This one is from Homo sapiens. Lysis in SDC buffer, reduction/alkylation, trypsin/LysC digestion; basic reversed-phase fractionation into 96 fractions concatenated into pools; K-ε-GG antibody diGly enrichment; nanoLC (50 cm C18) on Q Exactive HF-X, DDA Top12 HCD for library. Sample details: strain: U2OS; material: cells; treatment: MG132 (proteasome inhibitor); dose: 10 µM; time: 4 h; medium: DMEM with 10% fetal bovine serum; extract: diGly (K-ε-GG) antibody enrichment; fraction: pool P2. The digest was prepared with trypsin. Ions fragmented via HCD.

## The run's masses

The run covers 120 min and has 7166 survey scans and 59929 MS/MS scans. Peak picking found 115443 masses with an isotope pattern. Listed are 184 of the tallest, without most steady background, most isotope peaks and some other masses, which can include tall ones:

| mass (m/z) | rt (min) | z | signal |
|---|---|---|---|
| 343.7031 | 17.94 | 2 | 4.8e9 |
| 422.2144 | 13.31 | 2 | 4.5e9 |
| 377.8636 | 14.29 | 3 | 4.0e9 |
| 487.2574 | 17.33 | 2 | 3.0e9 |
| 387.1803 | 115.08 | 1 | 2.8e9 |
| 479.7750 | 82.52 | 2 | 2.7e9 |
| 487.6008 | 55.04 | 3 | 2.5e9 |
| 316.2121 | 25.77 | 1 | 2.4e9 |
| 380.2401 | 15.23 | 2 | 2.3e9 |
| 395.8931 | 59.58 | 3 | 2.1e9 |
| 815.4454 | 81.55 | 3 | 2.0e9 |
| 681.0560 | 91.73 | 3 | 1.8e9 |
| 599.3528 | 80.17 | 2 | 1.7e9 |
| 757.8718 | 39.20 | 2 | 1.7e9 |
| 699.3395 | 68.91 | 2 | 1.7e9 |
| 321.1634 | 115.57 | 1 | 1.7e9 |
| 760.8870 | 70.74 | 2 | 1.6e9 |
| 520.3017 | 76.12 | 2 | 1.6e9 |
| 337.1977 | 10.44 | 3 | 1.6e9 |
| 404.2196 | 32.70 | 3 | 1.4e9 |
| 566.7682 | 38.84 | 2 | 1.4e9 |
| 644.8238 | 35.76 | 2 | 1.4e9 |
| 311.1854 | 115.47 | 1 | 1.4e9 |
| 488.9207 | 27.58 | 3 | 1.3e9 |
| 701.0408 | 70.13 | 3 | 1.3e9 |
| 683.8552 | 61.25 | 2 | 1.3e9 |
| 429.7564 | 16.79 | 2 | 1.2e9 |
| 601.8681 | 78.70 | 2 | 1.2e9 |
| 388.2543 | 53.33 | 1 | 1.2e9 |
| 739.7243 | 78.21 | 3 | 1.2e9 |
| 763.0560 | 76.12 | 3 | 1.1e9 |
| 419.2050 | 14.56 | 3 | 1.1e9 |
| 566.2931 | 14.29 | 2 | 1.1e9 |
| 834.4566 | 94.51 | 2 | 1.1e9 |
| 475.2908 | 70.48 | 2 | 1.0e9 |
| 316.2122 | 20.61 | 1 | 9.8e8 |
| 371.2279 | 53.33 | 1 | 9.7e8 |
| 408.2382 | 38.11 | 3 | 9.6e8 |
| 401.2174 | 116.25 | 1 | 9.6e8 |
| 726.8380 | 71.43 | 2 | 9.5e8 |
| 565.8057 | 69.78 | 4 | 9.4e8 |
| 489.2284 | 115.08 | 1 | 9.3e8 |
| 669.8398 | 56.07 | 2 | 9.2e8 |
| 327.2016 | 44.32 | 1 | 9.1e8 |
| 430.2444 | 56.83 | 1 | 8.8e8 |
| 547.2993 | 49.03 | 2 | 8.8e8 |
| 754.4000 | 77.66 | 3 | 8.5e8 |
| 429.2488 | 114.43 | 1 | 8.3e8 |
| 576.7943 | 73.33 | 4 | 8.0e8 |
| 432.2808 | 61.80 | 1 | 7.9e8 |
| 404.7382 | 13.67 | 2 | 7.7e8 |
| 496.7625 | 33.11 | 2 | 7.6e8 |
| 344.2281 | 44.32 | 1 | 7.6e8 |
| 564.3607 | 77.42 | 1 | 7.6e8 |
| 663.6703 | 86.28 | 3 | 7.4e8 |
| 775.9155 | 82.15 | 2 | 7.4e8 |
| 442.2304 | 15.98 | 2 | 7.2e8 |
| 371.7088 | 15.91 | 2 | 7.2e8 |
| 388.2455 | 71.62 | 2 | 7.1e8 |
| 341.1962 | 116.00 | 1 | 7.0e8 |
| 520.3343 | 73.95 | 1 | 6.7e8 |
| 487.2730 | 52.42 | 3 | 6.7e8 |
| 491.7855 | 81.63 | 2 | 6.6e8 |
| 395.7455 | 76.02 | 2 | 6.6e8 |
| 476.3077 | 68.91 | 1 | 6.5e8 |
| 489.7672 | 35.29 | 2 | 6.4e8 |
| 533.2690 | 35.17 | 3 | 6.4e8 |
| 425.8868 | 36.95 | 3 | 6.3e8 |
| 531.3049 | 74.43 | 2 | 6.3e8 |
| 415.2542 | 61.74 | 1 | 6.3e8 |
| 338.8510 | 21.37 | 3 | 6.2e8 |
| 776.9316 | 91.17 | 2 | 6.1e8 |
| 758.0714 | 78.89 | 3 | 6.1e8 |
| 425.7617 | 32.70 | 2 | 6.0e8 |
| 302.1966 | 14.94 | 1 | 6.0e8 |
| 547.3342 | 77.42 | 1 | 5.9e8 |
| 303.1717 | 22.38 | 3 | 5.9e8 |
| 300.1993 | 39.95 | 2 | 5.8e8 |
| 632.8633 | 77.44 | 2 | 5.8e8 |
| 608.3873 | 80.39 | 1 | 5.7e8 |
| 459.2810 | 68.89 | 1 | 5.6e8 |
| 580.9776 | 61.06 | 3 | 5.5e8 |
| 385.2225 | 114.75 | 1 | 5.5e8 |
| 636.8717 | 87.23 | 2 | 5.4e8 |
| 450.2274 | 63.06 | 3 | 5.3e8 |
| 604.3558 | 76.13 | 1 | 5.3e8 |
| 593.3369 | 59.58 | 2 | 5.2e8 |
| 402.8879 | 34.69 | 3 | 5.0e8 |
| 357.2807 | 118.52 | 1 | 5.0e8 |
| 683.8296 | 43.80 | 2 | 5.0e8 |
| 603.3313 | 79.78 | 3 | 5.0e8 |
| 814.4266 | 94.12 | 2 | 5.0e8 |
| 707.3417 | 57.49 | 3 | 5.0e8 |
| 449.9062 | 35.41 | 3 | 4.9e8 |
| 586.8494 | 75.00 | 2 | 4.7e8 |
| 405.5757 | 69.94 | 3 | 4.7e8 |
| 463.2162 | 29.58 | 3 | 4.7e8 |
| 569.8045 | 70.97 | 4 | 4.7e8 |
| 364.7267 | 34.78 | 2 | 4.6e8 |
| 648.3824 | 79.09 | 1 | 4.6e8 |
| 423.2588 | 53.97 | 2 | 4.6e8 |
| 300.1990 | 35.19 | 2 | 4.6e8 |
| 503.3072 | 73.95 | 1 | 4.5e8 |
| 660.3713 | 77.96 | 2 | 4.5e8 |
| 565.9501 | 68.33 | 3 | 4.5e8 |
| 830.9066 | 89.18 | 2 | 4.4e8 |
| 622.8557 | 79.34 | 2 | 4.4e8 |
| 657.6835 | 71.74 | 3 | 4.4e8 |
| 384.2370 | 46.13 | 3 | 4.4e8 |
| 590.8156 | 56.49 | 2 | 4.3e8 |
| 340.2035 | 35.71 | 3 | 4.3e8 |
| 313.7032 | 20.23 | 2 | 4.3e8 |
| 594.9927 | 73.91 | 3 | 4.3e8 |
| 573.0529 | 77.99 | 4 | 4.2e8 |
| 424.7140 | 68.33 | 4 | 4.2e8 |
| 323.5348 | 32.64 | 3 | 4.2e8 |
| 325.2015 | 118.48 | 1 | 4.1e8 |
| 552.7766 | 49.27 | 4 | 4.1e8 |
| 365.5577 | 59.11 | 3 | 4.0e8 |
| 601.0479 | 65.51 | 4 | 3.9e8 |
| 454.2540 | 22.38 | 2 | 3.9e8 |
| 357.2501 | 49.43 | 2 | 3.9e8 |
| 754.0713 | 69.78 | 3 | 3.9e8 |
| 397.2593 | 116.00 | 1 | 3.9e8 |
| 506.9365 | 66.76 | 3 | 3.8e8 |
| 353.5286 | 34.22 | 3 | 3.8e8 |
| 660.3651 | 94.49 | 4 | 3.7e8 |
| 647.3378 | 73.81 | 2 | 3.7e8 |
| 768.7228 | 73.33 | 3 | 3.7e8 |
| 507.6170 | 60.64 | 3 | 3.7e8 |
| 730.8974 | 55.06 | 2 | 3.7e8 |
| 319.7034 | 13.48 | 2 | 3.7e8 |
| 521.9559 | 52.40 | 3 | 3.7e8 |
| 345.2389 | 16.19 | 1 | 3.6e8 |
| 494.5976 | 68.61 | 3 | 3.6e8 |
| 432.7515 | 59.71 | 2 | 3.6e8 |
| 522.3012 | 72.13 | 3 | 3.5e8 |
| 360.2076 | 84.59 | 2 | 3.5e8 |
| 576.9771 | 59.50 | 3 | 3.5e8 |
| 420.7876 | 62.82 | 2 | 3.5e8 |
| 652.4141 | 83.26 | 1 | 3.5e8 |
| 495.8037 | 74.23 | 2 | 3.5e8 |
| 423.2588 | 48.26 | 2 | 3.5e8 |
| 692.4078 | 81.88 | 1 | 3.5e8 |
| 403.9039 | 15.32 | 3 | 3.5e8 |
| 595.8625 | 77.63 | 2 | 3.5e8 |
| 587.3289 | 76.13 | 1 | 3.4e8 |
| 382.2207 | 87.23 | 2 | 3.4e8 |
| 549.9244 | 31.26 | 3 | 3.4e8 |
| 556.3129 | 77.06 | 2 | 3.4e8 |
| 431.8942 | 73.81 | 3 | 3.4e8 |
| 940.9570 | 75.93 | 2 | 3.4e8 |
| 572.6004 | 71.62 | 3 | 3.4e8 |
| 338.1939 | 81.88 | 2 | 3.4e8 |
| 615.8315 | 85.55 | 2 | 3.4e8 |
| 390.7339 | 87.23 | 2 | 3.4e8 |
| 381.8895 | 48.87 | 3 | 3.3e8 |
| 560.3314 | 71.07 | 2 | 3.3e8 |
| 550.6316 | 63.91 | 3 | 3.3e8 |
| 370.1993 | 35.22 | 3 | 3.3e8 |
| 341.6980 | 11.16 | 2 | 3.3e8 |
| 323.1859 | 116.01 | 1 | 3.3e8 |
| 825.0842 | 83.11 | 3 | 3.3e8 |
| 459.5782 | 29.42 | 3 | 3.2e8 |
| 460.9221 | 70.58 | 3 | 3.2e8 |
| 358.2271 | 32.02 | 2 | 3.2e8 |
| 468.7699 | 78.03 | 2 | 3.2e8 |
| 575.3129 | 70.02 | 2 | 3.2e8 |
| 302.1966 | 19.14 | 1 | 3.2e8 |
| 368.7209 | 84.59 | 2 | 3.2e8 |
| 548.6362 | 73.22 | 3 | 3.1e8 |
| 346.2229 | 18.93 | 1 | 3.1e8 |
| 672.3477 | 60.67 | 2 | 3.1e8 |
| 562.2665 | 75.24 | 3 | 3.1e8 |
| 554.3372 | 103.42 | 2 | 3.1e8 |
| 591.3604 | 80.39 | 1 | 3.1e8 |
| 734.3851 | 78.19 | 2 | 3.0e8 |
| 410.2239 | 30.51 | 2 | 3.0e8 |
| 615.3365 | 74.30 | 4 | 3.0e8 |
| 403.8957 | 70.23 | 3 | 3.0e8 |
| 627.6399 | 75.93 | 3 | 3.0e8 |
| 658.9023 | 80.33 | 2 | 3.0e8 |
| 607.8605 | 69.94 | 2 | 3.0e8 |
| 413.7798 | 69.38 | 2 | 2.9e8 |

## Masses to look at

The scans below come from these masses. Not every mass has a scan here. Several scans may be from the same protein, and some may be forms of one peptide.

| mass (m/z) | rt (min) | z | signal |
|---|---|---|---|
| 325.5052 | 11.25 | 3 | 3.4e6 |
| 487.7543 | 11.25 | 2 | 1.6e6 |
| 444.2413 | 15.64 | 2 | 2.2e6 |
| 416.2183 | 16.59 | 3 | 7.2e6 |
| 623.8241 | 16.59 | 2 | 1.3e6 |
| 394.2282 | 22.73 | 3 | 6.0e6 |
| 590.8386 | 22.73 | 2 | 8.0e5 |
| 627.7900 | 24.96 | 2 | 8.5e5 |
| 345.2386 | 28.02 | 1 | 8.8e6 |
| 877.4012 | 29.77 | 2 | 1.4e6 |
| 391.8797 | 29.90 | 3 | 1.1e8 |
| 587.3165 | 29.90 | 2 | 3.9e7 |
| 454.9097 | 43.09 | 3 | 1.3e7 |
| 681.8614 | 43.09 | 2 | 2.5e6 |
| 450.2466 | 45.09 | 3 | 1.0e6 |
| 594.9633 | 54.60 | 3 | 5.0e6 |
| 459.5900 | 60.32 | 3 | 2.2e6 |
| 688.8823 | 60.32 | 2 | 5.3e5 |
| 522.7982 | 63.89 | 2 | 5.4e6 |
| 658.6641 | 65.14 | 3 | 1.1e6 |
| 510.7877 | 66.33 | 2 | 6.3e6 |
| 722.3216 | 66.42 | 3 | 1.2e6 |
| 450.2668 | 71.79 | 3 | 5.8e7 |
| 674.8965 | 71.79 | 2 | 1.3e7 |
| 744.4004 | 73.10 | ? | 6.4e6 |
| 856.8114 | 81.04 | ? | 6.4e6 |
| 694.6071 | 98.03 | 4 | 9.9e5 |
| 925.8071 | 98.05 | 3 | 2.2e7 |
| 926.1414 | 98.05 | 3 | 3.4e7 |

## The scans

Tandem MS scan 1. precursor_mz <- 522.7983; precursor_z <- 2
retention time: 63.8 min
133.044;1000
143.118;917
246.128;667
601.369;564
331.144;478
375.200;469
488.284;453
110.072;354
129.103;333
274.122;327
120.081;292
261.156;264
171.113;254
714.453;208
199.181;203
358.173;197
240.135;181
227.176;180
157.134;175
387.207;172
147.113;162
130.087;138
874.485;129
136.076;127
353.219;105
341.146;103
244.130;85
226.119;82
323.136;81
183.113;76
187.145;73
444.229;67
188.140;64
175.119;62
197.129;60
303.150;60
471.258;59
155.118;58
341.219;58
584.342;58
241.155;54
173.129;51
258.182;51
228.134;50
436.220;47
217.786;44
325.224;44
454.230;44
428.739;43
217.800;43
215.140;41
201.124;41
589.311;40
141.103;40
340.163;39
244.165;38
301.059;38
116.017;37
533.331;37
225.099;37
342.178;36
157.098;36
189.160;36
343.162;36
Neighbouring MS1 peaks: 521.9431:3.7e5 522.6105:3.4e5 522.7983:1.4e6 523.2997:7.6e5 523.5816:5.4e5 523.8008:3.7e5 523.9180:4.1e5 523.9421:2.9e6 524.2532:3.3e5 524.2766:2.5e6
ID: GLC(cam)IIINNK - confident, 99%
Source protein: Caspase-3 (CASP3, P42574)
Assigned peaks: 133.04 (imm C(cam)), 143.12 (a2), 246.13 (internal-LC(cam)-CO), 601.37 (y5), 331.14 (b3), 375.20 (y3), 488.28 (y4), 129.10 (y1-H2O), 274.12 (internal-LC(cam)), 261.16 (y2), 171.11 (b2), 714.45 (y6), 199.18 (internal-II-CO), 358.17 (y3-NH3), 227.18 (internal-II), 387.21 (internal-LC(cam)I), 147.11 (y1), 130.09 (y1-NH3), 874.49 (y7), 244.13 (y2-NH3), 444.23 (b4), 303.15 (a3), 471.26 (y4-NH3), 341.22 (internal-IIN), 584.34 (y5-NH3), 228.13 (internal-IN), 342.18 (internal-INN)

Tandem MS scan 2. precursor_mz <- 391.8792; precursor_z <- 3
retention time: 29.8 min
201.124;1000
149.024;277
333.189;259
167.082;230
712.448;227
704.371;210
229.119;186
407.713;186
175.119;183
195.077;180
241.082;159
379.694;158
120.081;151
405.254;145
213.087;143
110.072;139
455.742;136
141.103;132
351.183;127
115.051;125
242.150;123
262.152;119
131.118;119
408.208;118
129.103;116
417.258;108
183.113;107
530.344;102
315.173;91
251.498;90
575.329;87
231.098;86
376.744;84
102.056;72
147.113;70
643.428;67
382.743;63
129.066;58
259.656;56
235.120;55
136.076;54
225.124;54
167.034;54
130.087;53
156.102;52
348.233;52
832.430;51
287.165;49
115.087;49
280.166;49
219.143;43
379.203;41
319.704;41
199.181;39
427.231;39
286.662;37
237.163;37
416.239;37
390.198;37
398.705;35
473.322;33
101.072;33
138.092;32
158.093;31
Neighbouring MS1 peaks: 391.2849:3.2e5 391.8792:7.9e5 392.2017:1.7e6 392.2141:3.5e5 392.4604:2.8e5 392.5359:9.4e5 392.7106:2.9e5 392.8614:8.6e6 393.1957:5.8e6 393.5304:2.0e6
ID: DLLQEK(gg)ASR - confident, 99%
Source protein: Transforming growth factor beta-2 proprotein (TGFB2, P61812)
Assigned peaks: 201.12 (a2), 333.19 (y3), 704.37 (y5), 229.12 (b2), 407.71 (y6-H2O²⁺), 175.12 (y1), 262.15 (y2), 408.21 (y6-NH3²⁺), 575.33 (y4), 102.06 (imm E), 832.43 (y6), 101.07 (imm Q), 158.09 (y1-NH3)

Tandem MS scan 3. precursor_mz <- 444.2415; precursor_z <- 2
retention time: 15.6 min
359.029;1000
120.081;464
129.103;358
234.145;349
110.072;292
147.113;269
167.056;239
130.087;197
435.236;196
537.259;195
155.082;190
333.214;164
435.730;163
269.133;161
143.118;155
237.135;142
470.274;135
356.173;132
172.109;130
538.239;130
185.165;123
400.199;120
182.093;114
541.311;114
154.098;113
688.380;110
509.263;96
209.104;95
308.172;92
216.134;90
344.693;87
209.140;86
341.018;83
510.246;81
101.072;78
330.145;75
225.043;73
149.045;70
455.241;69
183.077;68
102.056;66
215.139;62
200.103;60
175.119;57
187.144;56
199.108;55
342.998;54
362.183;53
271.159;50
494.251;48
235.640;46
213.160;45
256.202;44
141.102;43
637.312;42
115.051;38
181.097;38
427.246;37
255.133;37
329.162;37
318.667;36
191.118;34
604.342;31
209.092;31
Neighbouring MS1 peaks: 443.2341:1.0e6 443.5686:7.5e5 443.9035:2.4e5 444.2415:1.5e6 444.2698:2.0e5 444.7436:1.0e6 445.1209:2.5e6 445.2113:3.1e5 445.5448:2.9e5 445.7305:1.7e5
ID: QAFAHVSK - confident, 99%
Source protein: m-AAA protease-interacting protein 1, mitochondrial (MAIP1, Q8WWC4)
Assigned peaks: 120.08 (imm F), 129.10 (y1-H2O), 234.15 (y2), 110.07 (imm H), 147.11 (y1), 130.09 (y1-NH3), 435.24 (parent-H2O²⁺), 537.26 (b5-H2O), 333.21 (y3), 435.73 (parent-NH3²⁺), 269.13 (b5-H2O²⁺), 237.14 (internal-HV), 470.27 (y4), 356.17 (internal-FAH), 172.11 (a2), 538.24 (b5-NH3), 400.20 (b4-H2O), 182.09 (b2-H2O), 541.31 (y5), 688.38 (y6), 209.10 (internal-AH), 308.17 (internal-AHV), 216.13 (y2-H2O), 344.69 (y6²⁺), 209.14 (internal-HV-CO), 101.07 (a1), 330.15 (b3-NH3), 455.24 (internal-FAHV), 183.08 (b2-NH3), 200.10 (b2), 362.18 (b7-H2O²⁺), 271.16 (y5²⁺), 235.64 (y4²⁺), 637.31 (b6-NH3), 329.16 (b3-H2O), 318.67 (b6-H2O²⁺)

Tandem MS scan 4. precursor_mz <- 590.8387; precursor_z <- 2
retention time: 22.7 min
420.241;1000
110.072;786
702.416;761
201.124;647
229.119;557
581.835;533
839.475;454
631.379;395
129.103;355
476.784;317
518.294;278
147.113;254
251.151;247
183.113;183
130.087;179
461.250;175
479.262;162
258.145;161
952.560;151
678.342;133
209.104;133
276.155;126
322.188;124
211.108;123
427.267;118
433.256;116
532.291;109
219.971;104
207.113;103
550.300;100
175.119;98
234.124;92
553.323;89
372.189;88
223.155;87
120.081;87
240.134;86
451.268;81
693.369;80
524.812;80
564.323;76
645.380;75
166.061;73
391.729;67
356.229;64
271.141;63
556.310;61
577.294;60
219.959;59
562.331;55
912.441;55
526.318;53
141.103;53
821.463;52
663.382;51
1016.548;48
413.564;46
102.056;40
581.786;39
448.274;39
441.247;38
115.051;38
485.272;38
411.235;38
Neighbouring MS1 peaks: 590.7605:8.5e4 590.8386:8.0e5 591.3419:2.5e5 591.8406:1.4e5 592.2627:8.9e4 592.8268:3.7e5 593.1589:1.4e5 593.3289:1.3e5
ID: EVLHALK(gg)EK - confident, 99%
Source protein: m-AAA protease-interacting protein 1, mitochondrial (MAIP1, Q8WWC4)
Assigned peaks: 420.24 (y6²⁺), 110.07 (imm H), 702.42 (y5), 201.12 (a2), 229.12 (b2), 581.84 (parent-H2O²⁺), 839.48 (y6), 631.38 (y4), 129.10 (y1-H2O), 476.78 (y7²⁺), 518.29 (y3), 147.11 (y1), 251.15 (internal-LH), 130.09 (y1-NH3), 461.25 (b4-H2O), 479.26 (b4), 258.15 (y2-H2O), 952.56 (y7), 209.10 (internal-HA), 276.16 (y2), 322.19 (internal-LHA), 211.11 (b2-H2O), 427.27 (internal-ALK(gg)), 532.29 (b5-H2O), 550.30 (b5), 372.19 (internal-K(gg)E), 223.16 (internal-LH-CO), 240.13 (b4²⁺), 451.27 (a4), 564.32 (internal-HALK(gg)), 356.23 (internal-LK(gg)), 556.31 (internal-ALK(gg)E), 526.32 (y8²⁺), 821.46 (y6-H2O), 663.38 (b6), 1016.55 (b8-H2O), 102.06 (a1), 485.27 (internal-LK(gg)E), 411.24 (y6-H2O²⁺)

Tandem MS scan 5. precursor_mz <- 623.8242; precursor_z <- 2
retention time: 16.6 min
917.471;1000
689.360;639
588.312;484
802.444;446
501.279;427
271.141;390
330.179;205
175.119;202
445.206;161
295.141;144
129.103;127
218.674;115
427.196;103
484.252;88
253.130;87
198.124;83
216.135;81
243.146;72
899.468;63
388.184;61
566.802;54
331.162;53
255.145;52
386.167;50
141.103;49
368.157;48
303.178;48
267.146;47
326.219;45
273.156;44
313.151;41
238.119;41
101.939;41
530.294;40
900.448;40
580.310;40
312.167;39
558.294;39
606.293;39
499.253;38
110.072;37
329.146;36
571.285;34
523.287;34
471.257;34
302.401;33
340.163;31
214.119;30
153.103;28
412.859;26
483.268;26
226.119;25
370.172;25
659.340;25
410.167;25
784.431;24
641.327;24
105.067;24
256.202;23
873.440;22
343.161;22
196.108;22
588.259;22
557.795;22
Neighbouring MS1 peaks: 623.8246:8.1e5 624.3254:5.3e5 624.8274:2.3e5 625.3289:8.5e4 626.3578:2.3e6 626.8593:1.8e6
ID: SK(gg)DLTSPTQR - confident, 99%
Source protein: Transforming growth factor beta-2 proprotein (TGFB2, P61812)
Assigned peaks: 917.47 (y8), 689.36 (y6), 588.31 (y5), 802.44 (y7), 501.28 (y4), 330.18 (b2), 175.12 (y1), 445.21 (b3), 427.20 (b3-H2O), 484.25 (y4-NH3), 899.47 (y8-H2O), 303.18 (y2), 313.15 (b2-NH3), 530.29 (a4), 900.45 (y8-NH3), 580.31 (y9²⁺), 312.17 (b2-H2O), 558.29 (b4), 571.29 (y5-NH3), 471.26 (internal-K(gg)DL), 483.27 (y4-H2O), 659.34 (b5), 784.43 (y7-H2O), 641.33 (b5-H2O)

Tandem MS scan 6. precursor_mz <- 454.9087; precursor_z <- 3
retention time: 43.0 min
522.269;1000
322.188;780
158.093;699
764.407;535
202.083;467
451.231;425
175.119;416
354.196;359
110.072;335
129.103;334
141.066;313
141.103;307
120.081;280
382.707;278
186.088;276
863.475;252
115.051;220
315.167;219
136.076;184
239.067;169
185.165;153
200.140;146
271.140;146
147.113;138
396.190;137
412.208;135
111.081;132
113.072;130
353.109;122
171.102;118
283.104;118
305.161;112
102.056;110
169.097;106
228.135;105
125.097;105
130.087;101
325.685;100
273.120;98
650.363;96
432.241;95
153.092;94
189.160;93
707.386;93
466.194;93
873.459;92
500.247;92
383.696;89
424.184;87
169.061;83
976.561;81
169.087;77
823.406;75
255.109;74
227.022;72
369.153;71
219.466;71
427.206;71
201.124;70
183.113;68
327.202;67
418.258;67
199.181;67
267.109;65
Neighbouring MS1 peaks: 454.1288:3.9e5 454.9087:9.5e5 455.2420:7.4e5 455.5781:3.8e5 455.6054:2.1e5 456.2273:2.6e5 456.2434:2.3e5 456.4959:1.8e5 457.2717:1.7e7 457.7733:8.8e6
ID: NASNLVK(gg)AEFR - confident, 99%
Source protein: Transforming growth factor beta-2 proprotein (TGFB2, P61812)
Assigned peaks: 522.27 (y4), 322.19 (y2), 158.09 (a2), 764.41 (y5), 202.08 (internal-SN), 451.23 (y3), 175.12 (y1), 120.08 (imm F), 382.71 (y5²⁺), 186.09 (b2), 863.48 (y6), 315.17 (internal-SNL), 200.14 (internal-NL-CO), 305.16 (y2-NH3), 102.06 (imm E), 228.14 (internal-NL), 273.12 (b3), 432.24 (y6²⁺), 500.25 (b5), 169.06 (b2-NH3), 976.56 (y7), 255.11 (b3-H2O), 369.15 (b4-H2O), 327.20 (internal-NLV)

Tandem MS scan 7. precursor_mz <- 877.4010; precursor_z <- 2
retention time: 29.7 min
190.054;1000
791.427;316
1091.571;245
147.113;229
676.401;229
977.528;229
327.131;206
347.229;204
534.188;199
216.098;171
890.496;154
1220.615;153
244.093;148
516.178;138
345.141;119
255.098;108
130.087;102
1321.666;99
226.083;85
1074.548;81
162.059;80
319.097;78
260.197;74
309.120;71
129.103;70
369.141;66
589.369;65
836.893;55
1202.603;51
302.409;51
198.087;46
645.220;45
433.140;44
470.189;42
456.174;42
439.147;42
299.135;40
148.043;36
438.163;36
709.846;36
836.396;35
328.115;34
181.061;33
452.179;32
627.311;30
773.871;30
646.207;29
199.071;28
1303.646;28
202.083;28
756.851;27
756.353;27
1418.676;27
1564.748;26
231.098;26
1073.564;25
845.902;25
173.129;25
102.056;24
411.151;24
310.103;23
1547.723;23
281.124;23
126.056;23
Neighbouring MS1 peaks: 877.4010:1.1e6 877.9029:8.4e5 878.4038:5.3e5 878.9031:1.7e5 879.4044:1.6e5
ID: (ac)-M(ox)ENTENSVDSK(gg)SIK - confident, 99%
Source protein: Caspase-3 (CASP3, P42574)
Assigned peaks: 190.05 (b1), 791.43 (y6), 1091.57 (y9), 147.11 (y1), 676.40 (y5), 977.53 (y8), 327.13 (internal-ENT-H2O), 347.23 (y3), 534.19 (b4), 216.10 (internal-NT), 890.50 (y7), 1220.62 (y10), 244.09 (internal-EN), 516.18 (b4-H2O), 345.14 (internal-ENT), 255.10 (b2-CH4SO), 130.09 (y1-NH3), 1321.67 (y11), 226.08 (internal-EN-H2O), 1074.55 (y9-NH3), 162.06 (a1), 319.10 (b2), 260.20 (y2), 129.10 (y1-H2O), 369.14 (b3-CH4SO), 589.37 (y4), 1202.60 (y10-H2O), 198.09 (internal-NT-H2O), 645.22 (b5-H2O), 433.14 (b3), 470.19 (b4-CH4SO), 709.85 (y12-NH3²⁺), 773.87 (y13-H2O²⁺), 646.21 (b5-NH3), 1303.65 (y11-H2O), 202.08 (internal-NS), 1418.68 (y12-NH3), 1564.75 (y13), 231.10 (internal-TE), 1073.56 (y9-H2O), 102.06 (imm E), 1547.72 (y13-NH3)

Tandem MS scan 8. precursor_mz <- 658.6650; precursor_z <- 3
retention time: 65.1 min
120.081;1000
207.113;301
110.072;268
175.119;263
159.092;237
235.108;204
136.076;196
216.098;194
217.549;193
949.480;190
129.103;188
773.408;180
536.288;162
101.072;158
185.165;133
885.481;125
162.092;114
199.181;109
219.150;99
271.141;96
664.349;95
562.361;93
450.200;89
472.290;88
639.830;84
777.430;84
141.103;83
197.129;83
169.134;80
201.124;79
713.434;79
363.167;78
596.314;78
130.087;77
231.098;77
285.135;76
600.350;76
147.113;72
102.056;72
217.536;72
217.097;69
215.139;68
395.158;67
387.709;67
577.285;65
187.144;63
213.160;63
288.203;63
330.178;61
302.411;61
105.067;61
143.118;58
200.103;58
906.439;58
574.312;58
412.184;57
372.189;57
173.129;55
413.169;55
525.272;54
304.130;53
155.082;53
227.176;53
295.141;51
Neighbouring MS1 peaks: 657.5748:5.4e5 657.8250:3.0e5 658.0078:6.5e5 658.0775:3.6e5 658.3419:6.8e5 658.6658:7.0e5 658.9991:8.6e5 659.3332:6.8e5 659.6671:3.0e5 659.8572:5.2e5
ID: FSSQFVSK(gg)GDLQTM(ox)LR - confident, 99%
Source protein: SUN domain-containing protein 1 (SUN1, O94901)
Assigned peaks: 120.08 (imm F), 207.11 (a2), 175.12 (y1), 235.11 (b2), 949.48 (y8), 536.29 (y4), 101.07 (imm Q), 885.48 (y8-CH4SO), 664.35 (y5), 450.20 (b4), 472.29 (y4-CH4SO), 639.83 (y10²⁺), 777.43 (y6), 713.43 (y6-CH4SO), 363.17 (internal-SQF), 596.31 (y9²⁺), 600.35 (y5-CH4SO), 217.10 (b2-H2O), 288.20 (y2), 304.13 (b3-H2O)

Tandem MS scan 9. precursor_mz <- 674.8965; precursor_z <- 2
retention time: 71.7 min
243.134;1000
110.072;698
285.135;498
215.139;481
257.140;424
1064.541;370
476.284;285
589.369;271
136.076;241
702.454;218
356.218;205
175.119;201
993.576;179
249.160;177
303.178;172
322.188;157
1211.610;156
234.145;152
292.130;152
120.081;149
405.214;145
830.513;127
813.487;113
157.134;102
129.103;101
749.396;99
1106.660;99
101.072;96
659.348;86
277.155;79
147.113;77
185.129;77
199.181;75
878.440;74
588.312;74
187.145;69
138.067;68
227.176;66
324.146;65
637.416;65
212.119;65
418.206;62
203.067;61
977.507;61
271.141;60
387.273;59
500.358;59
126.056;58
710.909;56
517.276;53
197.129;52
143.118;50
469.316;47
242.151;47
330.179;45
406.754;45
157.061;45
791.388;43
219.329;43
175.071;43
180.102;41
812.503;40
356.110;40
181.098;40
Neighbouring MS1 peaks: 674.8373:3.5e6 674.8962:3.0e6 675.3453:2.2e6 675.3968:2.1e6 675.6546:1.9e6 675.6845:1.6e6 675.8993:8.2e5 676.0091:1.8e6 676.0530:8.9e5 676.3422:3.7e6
ID: IELYQILK(gg)SK - confident, 99%
Source protein: Transforming growth factor beta-2 proprotein (TGFB2, P61812)
Assigned peaks: 243.13 (b2), 215.14 (a2), 476.28 (y3), 589.37 (y4), 136.08 (imm Y), 702.45 (y5), 356.22 (b3), 993.58 (y7), 234.15 (y2), 405.21 (internal-LYQ), 830.51 (y6), 813.49 (y6-NH3), 129.10 (y1-H2O), 1106.66 (y8), 101.07 (imm Q), 147.11 (y1), 469.32 (internal-ILK(gg)), 406.75 (y6-H2O²⁺), 812.50 (y6-H2O)
Further peaks fit a co-eluting peptide: HFSVEGQLEFR (2+), giving 175.12 (y1), 285.14 (b2), 322.19 (y2), 749.40 (y6), 878.44 (y7), 977.51 (y8), 1064.54 (y9), 1211.61 (y10)

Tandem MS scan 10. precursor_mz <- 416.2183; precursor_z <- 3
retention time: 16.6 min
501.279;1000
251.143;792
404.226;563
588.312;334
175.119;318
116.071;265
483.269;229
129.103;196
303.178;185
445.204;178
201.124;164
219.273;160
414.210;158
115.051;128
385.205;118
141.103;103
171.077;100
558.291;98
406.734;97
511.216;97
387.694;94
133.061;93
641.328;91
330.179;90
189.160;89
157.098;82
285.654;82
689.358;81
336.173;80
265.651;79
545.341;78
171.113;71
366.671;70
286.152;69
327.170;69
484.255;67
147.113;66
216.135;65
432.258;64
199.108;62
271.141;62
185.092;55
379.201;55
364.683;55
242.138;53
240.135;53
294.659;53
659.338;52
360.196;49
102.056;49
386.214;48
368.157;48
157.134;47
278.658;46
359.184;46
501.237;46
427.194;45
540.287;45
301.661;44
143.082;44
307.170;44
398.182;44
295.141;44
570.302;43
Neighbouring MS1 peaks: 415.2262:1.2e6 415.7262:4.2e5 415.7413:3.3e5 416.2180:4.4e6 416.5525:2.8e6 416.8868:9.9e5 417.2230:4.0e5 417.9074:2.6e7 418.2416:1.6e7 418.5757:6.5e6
The same neutral mass as scan 5, at another charge and at about the same time. Shared peaks include scan 5's b3, b4, b5, y1, y2, y4, y5 and y6.
ID: SK(gg)DLTSPTQR - confident, 99%
Source protein: Transforming growth factor beta-2 proprotein (TGFB2, P61812)
Assigned peaks: 501.28 (y4), 251.14 (y4²⁺), 404.23 (y3), 588.31 (y5), 175.12 (y1), 483.27 (y4-H2O), 303.18 (y2), 445.20 (b3), 558.29 (b4), 641.33 (b5-H2O), 330.18 (b2), 157.10 (internal-SP-CO), 285.65 (y5-H2O²⁺), 689.36 (y6), 171.11 (internal-PT-CO), 286.15 (y2-NH3), 327.17 (internal-PTQ), 484.26 (y4-NH3), 199.11 (internal-PT), 185.09 (internal-SP), 364.68 (b6-H2O²⁺), 242.14 (y4-H2O²⁺), 294.66 (y5²⁺), 659.34 (b5), 386.21 (y3-H2O), 427.19 (b3-H2O), 570.30 (y5-H2O)

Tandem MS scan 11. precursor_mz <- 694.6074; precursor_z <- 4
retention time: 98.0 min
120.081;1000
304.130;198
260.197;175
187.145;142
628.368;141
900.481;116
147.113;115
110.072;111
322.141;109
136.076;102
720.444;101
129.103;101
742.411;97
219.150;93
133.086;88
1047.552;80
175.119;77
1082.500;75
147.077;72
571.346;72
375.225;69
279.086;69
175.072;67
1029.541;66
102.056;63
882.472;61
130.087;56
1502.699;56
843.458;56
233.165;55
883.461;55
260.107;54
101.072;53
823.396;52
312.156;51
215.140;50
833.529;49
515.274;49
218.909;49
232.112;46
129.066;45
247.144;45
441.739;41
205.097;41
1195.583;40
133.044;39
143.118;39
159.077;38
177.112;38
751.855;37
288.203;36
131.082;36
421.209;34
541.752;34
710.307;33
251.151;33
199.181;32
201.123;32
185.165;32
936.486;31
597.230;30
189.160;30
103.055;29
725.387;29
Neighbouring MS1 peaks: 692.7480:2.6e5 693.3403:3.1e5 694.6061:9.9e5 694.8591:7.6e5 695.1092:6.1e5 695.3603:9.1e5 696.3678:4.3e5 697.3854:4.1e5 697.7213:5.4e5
ID: SSFVC(cam)VLLSHGEEGIIFGTNGPVDLK - confident, 99%
Source protein: Caspase-3 (CASP3, P42574)
Assigned peaks: 120.08 (imm F), 304.13 (b3-H2O), 260.20 (y2), 628.37 (y6), 900.48 (y9), 147.11 (y1), 110.07 (imm H), 322.14 (b3), 129.10 (y1-H2O), 742.41 (y7), 219.15 (internal-FV-CO), 1047.55 (y10), 147.08 (a2), 571.35 (y5), 375.23 (y3), 175.07 (b2), 1029.54 (y10-H2O), 102.06 (imm E), 882.47 (y9-H2O), 130.09 (y1-NH3), 1502.70 (b14), 843.46 (y8), 883.46 (y9-NH3), 260.11 (internal-VC(cam)), 312.16 (internal-PVD), 515.27 (y10-H2O²⁺), 232.11 (internal-VC(cam)-CO), 247.14 (internal-FV), 441.74 (y9-H2O²⁺), 205.10 (internal-FG), 133.04 (imm C(cam)), 159.08 (internal-GT), 751.86 (b14²⁺), 131.08 (internal-GT-CO), 421.21 (b4), 201.12 (internal-LS), 725.39 (y7-NH3)

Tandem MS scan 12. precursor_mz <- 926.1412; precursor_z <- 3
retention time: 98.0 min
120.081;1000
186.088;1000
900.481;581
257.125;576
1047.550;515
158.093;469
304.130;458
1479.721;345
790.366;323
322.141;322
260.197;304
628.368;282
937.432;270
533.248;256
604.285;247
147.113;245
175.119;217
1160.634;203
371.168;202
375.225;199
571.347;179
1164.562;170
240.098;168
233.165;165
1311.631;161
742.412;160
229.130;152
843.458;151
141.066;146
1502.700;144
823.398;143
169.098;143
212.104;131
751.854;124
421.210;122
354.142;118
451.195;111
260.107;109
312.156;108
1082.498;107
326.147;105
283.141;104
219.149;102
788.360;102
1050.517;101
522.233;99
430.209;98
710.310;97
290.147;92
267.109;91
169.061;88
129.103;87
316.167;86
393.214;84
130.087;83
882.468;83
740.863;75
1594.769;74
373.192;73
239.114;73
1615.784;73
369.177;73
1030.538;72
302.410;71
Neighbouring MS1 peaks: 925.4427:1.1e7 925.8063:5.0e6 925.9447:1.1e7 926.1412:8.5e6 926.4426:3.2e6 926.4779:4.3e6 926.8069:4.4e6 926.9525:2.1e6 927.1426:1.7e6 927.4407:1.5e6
ID: SSFVC(cam)VLLSHGEEGIIFGTNGPVDLK with an M+1 precursor - confident, 99%
Source protein: Caspase-3 (CASP3, P42574)
Assigned peaks: 120.08 (imm F), 900.48 (y9), 1047.55 (y10), 304.13 (b3-H2O), 322.14 (b3), 260.20 (y2), 628.37 (y6), 147.11 (y1), 1160.63 (y11), 375.23 (y3), 571.35 (y5), 742.41 (y7), 843.46 (y8), 1502.70 (b14), 751.85 (b14²⁺), 421.21 (b4), 260.11 (internal-VC(cam)), 312.16 (internal-PVD), 129.10 (y1-H2O), 393.21 (a4), 130.09 (y1-NH3), 882.47 (y9-H2O), 373.19 (internal-C(cam)VL), 1615.78 (b15), 369.18 (internal-GPVD)

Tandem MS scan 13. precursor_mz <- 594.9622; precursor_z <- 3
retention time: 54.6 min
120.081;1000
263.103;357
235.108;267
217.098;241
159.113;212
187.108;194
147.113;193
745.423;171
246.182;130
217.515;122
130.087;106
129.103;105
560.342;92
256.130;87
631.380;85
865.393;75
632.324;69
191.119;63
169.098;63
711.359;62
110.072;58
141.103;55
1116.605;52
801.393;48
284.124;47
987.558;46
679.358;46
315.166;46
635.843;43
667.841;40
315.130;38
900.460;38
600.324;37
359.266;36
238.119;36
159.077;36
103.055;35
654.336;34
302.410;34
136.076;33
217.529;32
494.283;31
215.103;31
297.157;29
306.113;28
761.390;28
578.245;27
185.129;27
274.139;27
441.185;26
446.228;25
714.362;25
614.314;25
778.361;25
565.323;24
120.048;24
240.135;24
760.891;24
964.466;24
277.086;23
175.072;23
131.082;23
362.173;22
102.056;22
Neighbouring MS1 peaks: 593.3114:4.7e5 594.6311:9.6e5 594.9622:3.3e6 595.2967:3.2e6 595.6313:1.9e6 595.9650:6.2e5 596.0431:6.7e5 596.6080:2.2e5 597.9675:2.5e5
ID: FDVSAM(ox)EK(gg)NASNLVK - confident, 99%
Source protein: Transforming growth factor beta-2 proprotein (TGFB2, P61812)
Assigned peaks: 120.08 (imm F), 263.10 (b2), 235.11 (a2), 159.11 (internal-VS-CO), 187.11 (internal-VS), 147.11 (y1), 745.42 (y7), 246.18 (y2), 130.09 (y1-NH3), 129.10 (y1-H2O), 560.34 (y5), 631.38 (y6), 632.32 (y10²⁺), 169.10 (internal-VS-H2O), 711.36 (y12²⁺), 1116.61 (y9), 987.56 (y8), 679.36 (y12-CH4SO²⁺), 315.17 (internal-SNL), 635.84 (y11-CH4SO²⁺), 667.84 (y11²⁺), 600.32 (y10-CH4SO²⁺), 359.27 (y3), 159.08 (internal-SA), 494.28 (y8²⁺), 215.10 (internal-DV), 297.16 (internal-SNL-H2O), 306.11 (internal-SAM(ox)), 761.39 (y13²⁺ iso1), 760.89 (y13²⁺), 277.09 (internal-M(ox)E), 131.08 (internal-SA-CO), 362.17 (b3), 102.06 (imm E)

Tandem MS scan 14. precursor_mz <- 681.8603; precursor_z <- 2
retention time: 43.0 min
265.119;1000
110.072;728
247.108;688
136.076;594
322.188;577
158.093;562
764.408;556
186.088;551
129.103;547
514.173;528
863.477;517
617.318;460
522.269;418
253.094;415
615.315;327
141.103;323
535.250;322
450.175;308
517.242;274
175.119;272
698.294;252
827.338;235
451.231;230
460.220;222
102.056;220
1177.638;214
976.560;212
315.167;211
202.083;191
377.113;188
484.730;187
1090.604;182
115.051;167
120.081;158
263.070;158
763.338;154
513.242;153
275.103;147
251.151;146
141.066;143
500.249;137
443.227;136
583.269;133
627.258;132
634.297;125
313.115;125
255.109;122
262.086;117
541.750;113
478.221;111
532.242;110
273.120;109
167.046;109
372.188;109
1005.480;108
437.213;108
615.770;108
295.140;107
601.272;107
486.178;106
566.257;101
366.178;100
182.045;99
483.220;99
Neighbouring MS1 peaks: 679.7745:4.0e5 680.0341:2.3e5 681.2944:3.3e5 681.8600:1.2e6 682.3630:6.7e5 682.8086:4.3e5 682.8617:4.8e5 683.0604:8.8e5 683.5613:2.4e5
The same neutral mass as scan 6, in a different charge state and at about the same time. Recurring here: that scan's b5, y1, y2, y3, y4, y5, y6 and y7.
ID: NASNLVK(gg)AEFR - confident, 99%
Source protein: Transforming growth factor beta-2 proprotein (TGFB2, P61812)
Assigned peaks: 322.19 (y2), 158.09 (a2), 764.41 (y5), 186.09 (b2), 863.48 (y6), 522.27 (y4), 175.12 (y1), 451.23 (y3), 102.06 (imm E), 1177.64 (y9), 976.56 (y7), 315.17 (internal-SNL), 1090.60 (y8), 120.08 (imm F), 500.25 (b5), 443.23 (internal-K(gg)AE), 255.11 (b3-H2O), 273.12 (b3), 483.22 (b5-NH3)

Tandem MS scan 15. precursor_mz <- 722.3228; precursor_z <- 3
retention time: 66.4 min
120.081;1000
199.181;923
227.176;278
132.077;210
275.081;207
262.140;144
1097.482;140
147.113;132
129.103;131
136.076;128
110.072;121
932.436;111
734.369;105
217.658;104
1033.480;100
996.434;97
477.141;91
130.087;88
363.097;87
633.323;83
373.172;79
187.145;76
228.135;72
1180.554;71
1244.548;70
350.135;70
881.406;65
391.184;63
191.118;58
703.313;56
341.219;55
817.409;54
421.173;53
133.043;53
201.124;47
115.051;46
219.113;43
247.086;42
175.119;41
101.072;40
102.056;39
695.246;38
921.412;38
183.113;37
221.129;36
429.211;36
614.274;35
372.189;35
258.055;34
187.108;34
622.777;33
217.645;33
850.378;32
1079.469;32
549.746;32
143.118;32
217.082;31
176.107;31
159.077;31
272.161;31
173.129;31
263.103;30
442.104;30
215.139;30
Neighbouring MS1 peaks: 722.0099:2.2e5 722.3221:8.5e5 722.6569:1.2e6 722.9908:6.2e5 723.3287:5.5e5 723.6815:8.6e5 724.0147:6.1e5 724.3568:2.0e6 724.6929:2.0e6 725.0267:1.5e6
ID: LLNC(cam)SDFAFTDM(ox)TK(gg)EDK - confident, 99%
Source protein: Vacuolar protein sorting-associated protein 33B (VPS33B, Q9H267)
Assigned peaks: 120.08 (imm F), 199.18 (a2), 227.18 (b2), 275.08 (internal-NC(cam)), 262.14 (y2), 1097.48 (y8), 147.11 (y1), 129.10 (y1-H2O), 932.44 (y7-CH4SO), 734.37 (y5), 1033.48 (y8-CH4SO), 996.43 (y7), 477.14 (internal-NC(cam)SD), 130.09 (y1-NH3), 363.10 (internal-C(cam)SD), 633.32 (y4), 373.17 (y3-H2O), 228.14 (internal-LN), 1180.55 (y9-CH4SO), 1244.55 (y9), 350.14 (internal-SDF), 881.41 (y6), 391.18 (y3), 191.12 (internal-FA-CO), 703.31 (b6), 341.22 (b3), 817.41 (y6-CH4SO), 421.17 (internal-SDFA), 133.04 (imm C(cam)), 219.11 (internal-FA), 247.09 (internal-NC(cam)-CO), 102.06 (imm E), 921.41 (b8), 372.19 (internal-K(gg)E), 622.78 (y9²⁺), 850.38 (b7), 1079.47 (y8-H2O), 217.08 (internal-TD), 263.10 (internal-DF)

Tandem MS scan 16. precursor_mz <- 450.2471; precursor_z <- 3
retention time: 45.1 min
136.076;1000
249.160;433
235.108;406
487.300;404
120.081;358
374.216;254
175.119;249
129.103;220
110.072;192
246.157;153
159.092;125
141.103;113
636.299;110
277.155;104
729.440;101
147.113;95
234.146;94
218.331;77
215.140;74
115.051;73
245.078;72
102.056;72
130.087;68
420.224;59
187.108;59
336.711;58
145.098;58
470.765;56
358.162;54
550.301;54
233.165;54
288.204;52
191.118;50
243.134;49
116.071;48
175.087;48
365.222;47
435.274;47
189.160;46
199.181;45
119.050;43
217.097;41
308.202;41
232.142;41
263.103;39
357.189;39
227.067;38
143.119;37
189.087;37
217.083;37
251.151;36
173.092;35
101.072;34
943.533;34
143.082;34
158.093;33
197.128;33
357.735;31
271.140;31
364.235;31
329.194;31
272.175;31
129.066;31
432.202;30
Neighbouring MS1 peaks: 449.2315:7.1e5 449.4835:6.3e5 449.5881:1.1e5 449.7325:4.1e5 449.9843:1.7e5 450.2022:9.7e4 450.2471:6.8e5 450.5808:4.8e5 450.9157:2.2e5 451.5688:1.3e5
ID: YLEDVK(gg)LQAR - confident, 99%
Source protein: Hamartin (TSC1, Q92574)
Assigned peaks: 136.08 (imm Y), 249.16 (a2), 487.30 (y4), 374.22 (y3), 175.12 (y1), 246.16 (y2), 277.16 (b2), 729.44 (y5), 215.14 (internal-LE-CO), 245.08 (internal-ED), 102.06 (imm E), 358.16 (internal-LED), 243.13 (internal-LE), 365.22 (y5²⁺), 357.19 (y3-NH3), 227.07 (internal-ED-H2O), 217.08 (internal-ED-CO), 101.07 (imm Q), 943.53 (y7), 158.09 (y1-NH3)

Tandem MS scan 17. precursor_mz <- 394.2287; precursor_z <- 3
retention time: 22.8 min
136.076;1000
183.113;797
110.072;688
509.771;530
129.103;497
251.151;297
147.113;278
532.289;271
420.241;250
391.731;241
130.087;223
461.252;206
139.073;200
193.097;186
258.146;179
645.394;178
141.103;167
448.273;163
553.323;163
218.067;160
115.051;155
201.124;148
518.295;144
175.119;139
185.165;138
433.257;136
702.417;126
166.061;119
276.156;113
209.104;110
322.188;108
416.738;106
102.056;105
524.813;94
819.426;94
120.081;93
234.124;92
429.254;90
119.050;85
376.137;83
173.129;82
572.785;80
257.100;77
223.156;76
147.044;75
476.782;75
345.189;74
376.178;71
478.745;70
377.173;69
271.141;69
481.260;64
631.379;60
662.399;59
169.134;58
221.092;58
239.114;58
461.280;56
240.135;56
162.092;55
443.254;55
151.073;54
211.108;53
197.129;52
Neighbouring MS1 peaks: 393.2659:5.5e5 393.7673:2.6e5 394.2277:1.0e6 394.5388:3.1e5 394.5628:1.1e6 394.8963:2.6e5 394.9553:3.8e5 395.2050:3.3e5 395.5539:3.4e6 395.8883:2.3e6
The same neutral mass as scan 4, in a different charge state and at about the same time. Shared peaks include that scan's b4²⁺, y1, y2, y3, y4, y5, y6²⁺ and y7²⁺.
ID: EVLHALK(gg)EK - confident, 99%
Source protein: m-AAA protease-interacting protein 1, mitochondrial (MAIP1, Q8WWC4)
Assigned peaks: 110.07 (imm H), 129.10 (y1-H2O), 147.11 (y1), 532.29 (b5-H2O), 420.24 (y6²⁺), 130.09 (y1-NH3), 461.25 (b4-H2O), 258.15 (y2-H2O), 201.12 (a2), 518.30 (y3), 702.42 (y5), 276.16 (y2), 322.19 (internal-LHA), 102.06 (a1), 476.78 (y7²⁺), 631.38 (y4), 240.14 (b4²⁺), 211.11 (b2-H2O)

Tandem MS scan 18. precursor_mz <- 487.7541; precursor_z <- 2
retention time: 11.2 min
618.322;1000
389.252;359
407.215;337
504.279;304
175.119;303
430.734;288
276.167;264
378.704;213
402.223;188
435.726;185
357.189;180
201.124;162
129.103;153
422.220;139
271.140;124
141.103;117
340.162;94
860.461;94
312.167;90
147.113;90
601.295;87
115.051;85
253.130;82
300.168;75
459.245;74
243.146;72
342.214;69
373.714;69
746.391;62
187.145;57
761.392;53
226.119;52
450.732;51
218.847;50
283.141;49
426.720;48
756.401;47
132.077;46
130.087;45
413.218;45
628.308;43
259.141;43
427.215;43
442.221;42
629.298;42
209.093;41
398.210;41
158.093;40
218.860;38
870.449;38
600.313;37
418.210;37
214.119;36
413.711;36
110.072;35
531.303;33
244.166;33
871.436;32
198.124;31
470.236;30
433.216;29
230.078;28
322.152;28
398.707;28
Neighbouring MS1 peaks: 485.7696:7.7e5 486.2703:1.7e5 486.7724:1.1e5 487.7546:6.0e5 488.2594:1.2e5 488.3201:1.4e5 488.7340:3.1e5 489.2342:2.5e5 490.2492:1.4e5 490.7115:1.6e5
ID: NK(gg)NDLTR - confident, 98%
Source protein: Caspase-3 (CASP3, P42574)
Assigned peaks: 618.32 (y5), 389.25 (y3), 504.28 (y4), 175.12 (y1), 430.73 (y6²⁺), 276.17 (y2), 357.19 (b2), 422.22 (y6-NH3²⁺), 340.16 (b2-NH3), 860.46 (y6), 601.30 (y5-NH3), 259.14 (y2-NH3), 158.09 (y1-NH3), 600.31 (y5-H2O), 230.08 (internal-ND)

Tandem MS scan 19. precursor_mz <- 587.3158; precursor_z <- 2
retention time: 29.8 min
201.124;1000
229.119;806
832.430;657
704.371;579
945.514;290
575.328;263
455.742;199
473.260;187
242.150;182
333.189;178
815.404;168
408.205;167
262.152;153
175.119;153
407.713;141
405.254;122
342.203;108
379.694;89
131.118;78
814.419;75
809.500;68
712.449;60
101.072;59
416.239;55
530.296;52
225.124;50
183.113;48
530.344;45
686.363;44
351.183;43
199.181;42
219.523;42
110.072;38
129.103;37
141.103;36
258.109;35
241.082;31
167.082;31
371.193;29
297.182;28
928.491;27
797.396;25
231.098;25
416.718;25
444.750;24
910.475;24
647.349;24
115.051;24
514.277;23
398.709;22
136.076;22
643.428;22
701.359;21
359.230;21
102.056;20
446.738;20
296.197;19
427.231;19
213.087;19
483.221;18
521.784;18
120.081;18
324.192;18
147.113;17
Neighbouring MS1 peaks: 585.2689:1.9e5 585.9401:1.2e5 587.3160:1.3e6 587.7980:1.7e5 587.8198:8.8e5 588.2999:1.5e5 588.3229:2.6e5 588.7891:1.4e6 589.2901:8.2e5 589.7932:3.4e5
Same neutral mass as scan 2, at another charge and at about the same time. Recurring here: that scan's b2, y1, y2, y3, y4, y5 and y6.
ID: DLLQEK(gg)ASR - confident, 99%
Source protein: Transforming growth factor beta-2 proprotein (TGFB2, P61812)
Assigned peaks: 201.12 (a2), 229.12 (b2), 832.43 (y6), 704.37 (y5), 945.51 (y7), 575.33 (y4), 473.26 (y7²⁺), 242.15 (internal-LQ), 333.19 (y3), 815.40 (y6-NH3), 408.21 (y6-NH3²⁺), 262.15 (y2), 175.12 (y1), 407.71 (y6-H2O²⁺), 342.20 (b3), 814.42 (y6-H2O), 101.07 (imm Q), 686.36 (y5-H2O), 258.11 (internal-QE), 371.19 (internal-LQE), 928.49 (y7-NH3), 416.72 (y6²⁺), 102.06 (imm E), 324.19 (b3-H2O)

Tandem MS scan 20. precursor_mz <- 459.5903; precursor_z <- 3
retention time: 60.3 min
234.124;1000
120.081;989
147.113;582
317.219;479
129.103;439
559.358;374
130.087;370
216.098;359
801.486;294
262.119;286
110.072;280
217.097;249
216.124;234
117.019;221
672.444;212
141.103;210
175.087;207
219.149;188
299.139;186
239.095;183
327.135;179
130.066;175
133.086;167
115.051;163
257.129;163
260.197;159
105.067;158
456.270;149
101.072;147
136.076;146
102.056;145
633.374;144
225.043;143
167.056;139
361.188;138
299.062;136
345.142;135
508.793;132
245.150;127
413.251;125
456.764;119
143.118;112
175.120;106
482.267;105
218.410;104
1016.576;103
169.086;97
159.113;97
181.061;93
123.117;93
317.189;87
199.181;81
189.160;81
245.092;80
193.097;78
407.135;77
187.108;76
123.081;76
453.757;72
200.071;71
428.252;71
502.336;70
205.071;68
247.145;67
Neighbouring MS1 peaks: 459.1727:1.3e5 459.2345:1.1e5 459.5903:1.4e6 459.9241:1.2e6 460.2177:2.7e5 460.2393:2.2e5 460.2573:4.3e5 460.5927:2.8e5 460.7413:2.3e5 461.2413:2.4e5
ID: NFVSQELK(gg)GLK - confident, 99%
Source protein: Vacuolar protein sorting-associated protein 33B (VPS33B, Q9H267)
Assigned peaks: 234.12 (a2), 120.08 (imm F), 147.11 (y1), 317.22 (y3), 129.10 (y1-H2O), 559.36 (y4), 130.09 (y1-NH3), 216.10 (internal-SQ), 801.49 (y6), 262.12 (b2), 672.44 (y5), 219.15 (internal-FV-CO), 260.20 (y2), 456.27 (y7-H2O²⁺), 101.07 (imm Q), 102.06 (imm E), 361.19 (b3), 345.14 (internal-SQE), 508.79 (y8²⁺), 413.25 (internal-LK(gg)G), 456.76 (y7-NH3²⁺), 1016.58 (y8), 159.11 (y3²⁺), 245.09 (b2-NH3), 187.11 (internal-VS), 247.15 (internal-FV)

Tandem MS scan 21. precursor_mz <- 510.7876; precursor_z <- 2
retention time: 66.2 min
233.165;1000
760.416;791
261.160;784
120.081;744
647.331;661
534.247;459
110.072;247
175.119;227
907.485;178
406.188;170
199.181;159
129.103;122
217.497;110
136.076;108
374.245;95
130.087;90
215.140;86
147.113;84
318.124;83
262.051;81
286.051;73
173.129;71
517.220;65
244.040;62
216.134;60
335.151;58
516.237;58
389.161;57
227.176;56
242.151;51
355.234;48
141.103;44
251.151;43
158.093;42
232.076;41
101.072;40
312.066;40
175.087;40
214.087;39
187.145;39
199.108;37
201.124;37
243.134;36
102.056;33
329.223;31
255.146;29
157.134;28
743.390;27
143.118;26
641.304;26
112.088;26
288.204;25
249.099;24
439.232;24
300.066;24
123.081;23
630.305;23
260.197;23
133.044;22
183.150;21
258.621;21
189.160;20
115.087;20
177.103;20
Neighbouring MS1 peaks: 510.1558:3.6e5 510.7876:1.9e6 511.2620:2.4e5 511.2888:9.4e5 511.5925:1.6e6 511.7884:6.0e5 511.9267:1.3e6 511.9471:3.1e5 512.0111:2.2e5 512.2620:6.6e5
ID: LFIIQAC(cam)R - probable, 85% / IFIIQAC(cam)R - unlikely, 10%
The sequence fits with Ile and with Leu.
Source protein: Caspase-3 (CASP3, P42574) (or a close relative)
Assigned peaks for the first candidate: 233.17 (a2), 760.42 (y6), 261.16 (b2), 120.08 (imm F), 647.33 (y5), 534.25 (y4), 175.12 (y1), 907.49 (y7), 406.19 (y3), 199.18 (internal-II-CO), 374.25 (b3), 318.12 (y2-NH3), 517.22 (y4-NH3), 335.15 (y2), 516.24 (y4-H2O), 389.16 (y3-NH3), 227.18 (internal-II), 242.15 (internal-IQ), 355.23 (internal-IIQ), 158.09 (y1-NH3), 232.08 (internal-AC(cam)), 101.07 (imm Q), 743.39 (y6-NH3), 112.09 (imm R-NH3), 630.31 (y5-NH3), 133.04 (imm C(cam))

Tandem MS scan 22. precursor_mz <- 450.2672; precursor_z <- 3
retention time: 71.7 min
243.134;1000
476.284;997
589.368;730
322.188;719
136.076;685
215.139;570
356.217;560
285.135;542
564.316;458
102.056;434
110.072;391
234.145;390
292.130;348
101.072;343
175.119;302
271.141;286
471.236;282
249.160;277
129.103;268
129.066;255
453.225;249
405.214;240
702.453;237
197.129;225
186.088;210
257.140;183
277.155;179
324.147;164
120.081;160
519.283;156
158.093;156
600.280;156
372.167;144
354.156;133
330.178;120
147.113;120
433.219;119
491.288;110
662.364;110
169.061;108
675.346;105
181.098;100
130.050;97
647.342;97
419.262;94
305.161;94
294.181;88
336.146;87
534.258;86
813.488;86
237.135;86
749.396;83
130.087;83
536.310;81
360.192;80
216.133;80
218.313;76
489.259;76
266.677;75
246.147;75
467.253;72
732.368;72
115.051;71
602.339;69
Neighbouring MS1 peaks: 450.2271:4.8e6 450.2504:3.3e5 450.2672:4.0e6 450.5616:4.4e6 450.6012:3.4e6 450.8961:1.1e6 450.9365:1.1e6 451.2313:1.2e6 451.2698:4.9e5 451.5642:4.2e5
The same neutral mass as scan 9, in a different charge state and at about the same time. Recurring here: that scan's b2, b3, y1, y2, y3, y4 and y5.
ID: IELYQILK(gg)SK - confident, 99%
Source protein: Transforming growth factor beta-2 proprotein (TGFB2, P61812)
Assigned peaks: 243.13 (b2), 476.28 (y3), 589.37 (y4), 136.08 (imm Y), 215.14 (a2), 356.22 (b3), 102.06 (imm E), 234.15 (y2), 101.07 (imm Q), 129.10 (y1-H2O), 405.21 (internal-LYQ), 702.45 (y5), 519.28 (b4), 147.11 (y1), 491.29 (a4), 647.34 (b5), 534.26 (internal-ELYQ), 813.49 (y6-NH3), 130.09 (y1-NH3), 216.13 (y2-H2O)
Further peaks fit a co-eluting peptide: HFSVEGQLEFR (3+), giving 175.12 (y1), 285.14 (b2), 322.19 (y2), 372.17 (b3), 471.24 (b4), 564.32 (y4), 600.28 (b5), 749.40 (y6)

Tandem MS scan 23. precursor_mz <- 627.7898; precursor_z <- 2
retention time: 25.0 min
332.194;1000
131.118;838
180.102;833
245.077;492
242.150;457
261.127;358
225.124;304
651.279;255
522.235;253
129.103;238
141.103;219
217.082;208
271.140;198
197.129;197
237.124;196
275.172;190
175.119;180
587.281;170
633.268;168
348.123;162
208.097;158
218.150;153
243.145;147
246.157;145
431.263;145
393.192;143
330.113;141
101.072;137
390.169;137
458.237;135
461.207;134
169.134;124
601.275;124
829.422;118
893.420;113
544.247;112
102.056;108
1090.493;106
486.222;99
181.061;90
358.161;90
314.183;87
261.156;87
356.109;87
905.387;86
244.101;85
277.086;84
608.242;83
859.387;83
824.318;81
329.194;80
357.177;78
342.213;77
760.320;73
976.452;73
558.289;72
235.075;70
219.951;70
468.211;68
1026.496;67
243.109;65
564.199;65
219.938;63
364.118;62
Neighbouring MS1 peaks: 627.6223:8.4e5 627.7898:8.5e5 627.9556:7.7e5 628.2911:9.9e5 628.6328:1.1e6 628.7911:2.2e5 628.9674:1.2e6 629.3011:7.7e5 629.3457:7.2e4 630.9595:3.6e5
ID: LM(ox)EAM(ox)SEVK(gg)A - confident, 99%
Source protein: Vacuolar protein sorting-associated protein 33B (VPS33B, Q9H267)
Assigned peaks: 332.19 (y2), 261.13 (b2), 197.13 (b2-CH4SO), 431.26 (y3), 390.17 (b3), 461.21 (b4), 544.25 (b5-CH4SO), 102.06 (imm E), 314.18 (y2-H2O), 608.24 (b5), 859.39 (b8-CH4SO), 824.32 (b7), 760.32 (b7-CH4SO)

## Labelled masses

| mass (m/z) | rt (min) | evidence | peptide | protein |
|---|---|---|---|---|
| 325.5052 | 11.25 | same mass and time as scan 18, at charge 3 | NK(gg)NDLTR | CASP3 |
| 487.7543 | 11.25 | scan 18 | NK(gg)NDLTR | CASP3 |
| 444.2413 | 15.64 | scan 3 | QAFAHVSK | MAIP1 |
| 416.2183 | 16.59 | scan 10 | SK(gg)DLTSPTQR | TGFB2 |
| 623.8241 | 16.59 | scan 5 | SK(gg)DLTSPTQR | TGFB2 |
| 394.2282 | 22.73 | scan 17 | EVLHALK(gg)EK | MAIP1 |
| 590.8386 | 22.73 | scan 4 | EVLHALK(gg)EK | MAIP1 |
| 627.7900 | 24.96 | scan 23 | LM(ox)EAM(ox)SEVK(gg)A | VPS33B |
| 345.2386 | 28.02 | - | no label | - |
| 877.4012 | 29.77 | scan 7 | (ac)-M(ox)ENTENSVDSK(gg)SIK | CASP3 |
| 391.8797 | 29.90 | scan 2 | DLLQEK(gg)ASR | TGFB2 |
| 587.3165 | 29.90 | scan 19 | DLLQEK(gg)ASR | TGFB2 |
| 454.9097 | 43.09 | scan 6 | NASNLVK(gg)AEFR | TGFB2 |
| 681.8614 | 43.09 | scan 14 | NASNLVK(gg)AEFR | TGFB2 |
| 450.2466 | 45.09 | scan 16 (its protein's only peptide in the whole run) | YLEDVK(gg)LQAR | TSC1 (rests on one peptide) |
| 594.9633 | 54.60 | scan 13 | FDVSAM(ox)EK(gg)NASNLVK | TGFB2 |
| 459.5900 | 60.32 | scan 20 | NFVSQELK(gg)GLK | VPS33B |
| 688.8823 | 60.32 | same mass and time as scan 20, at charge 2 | NFVSQELK(gg)GLK | VPS33B |
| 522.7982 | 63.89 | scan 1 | GLC(cam)IIINNK | CASP3 |
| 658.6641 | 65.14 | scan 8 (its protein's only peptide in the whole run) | FSSQFVSK(gg)GDLQTM(ox)LR | SUN1 (rests on one peptide) |
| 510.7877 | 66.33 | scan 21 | LFIIQAC(cam)R | CASP3 (or a close relative) |
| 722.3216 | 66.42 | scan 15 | LLNC(cam)SDFAFTDM(ox)TK(gg)EDK | VPS33B |
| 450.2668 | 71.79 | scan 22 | IELYQILK(gg)SK | TGFB2 |
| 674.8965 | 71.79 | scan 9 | IELYQILK(gg)SK | TGFB2 |
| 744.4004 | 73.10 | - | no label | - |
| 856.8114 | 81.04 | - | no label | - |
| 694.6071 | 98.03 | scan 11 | SSFVC(cam)VLLSHGEEGIIFGTNGPVDLK | CASP3 |
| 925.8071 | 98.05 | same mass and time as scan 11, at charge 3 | SSFVC(cam)VLLSHGEEGIIFGTNGPVDLK | CASP3 |
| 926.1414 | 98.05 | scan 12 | SSFVC(cam)VLLSHGEEGIIFGTNGPVDLK with an M+1 precursor | CASP3 |

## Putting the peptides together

- Scans 1, 7, 11, 12, 18 and 21: 5 peptides of Caspase-3 (CASP3, P42574). These scans cover residues 1-14, 45-53, 87-93, 112-137 and 157-164 of its 277 residues. 1 of the peptides could also come from a close relative.
- Scans 2, 5, 6, 9, 10, 13, 14, 19 and 22: 5 peptides of Transforming growth factor beta-2 proprotein (TGFB2, P61812). These scans cover residues 76-84, 132-150 and 166-183 of its 414 residues.
- Scans 3, 4 and 17: 2 peptides of m-AAA protease-interacting protein 1, mitochondrial (MAIP1, Q8WWC4). These scans cover residues 150-157 and 174-182 of its 291 residues.
- Scans 15, 20 and 23: 3 peptides of Vacuolar protein sorting-associated protein 33B (VPS33B, Q9H267). These scans cover residues 325-335, 543-559 and 608-617 of its 617 residues.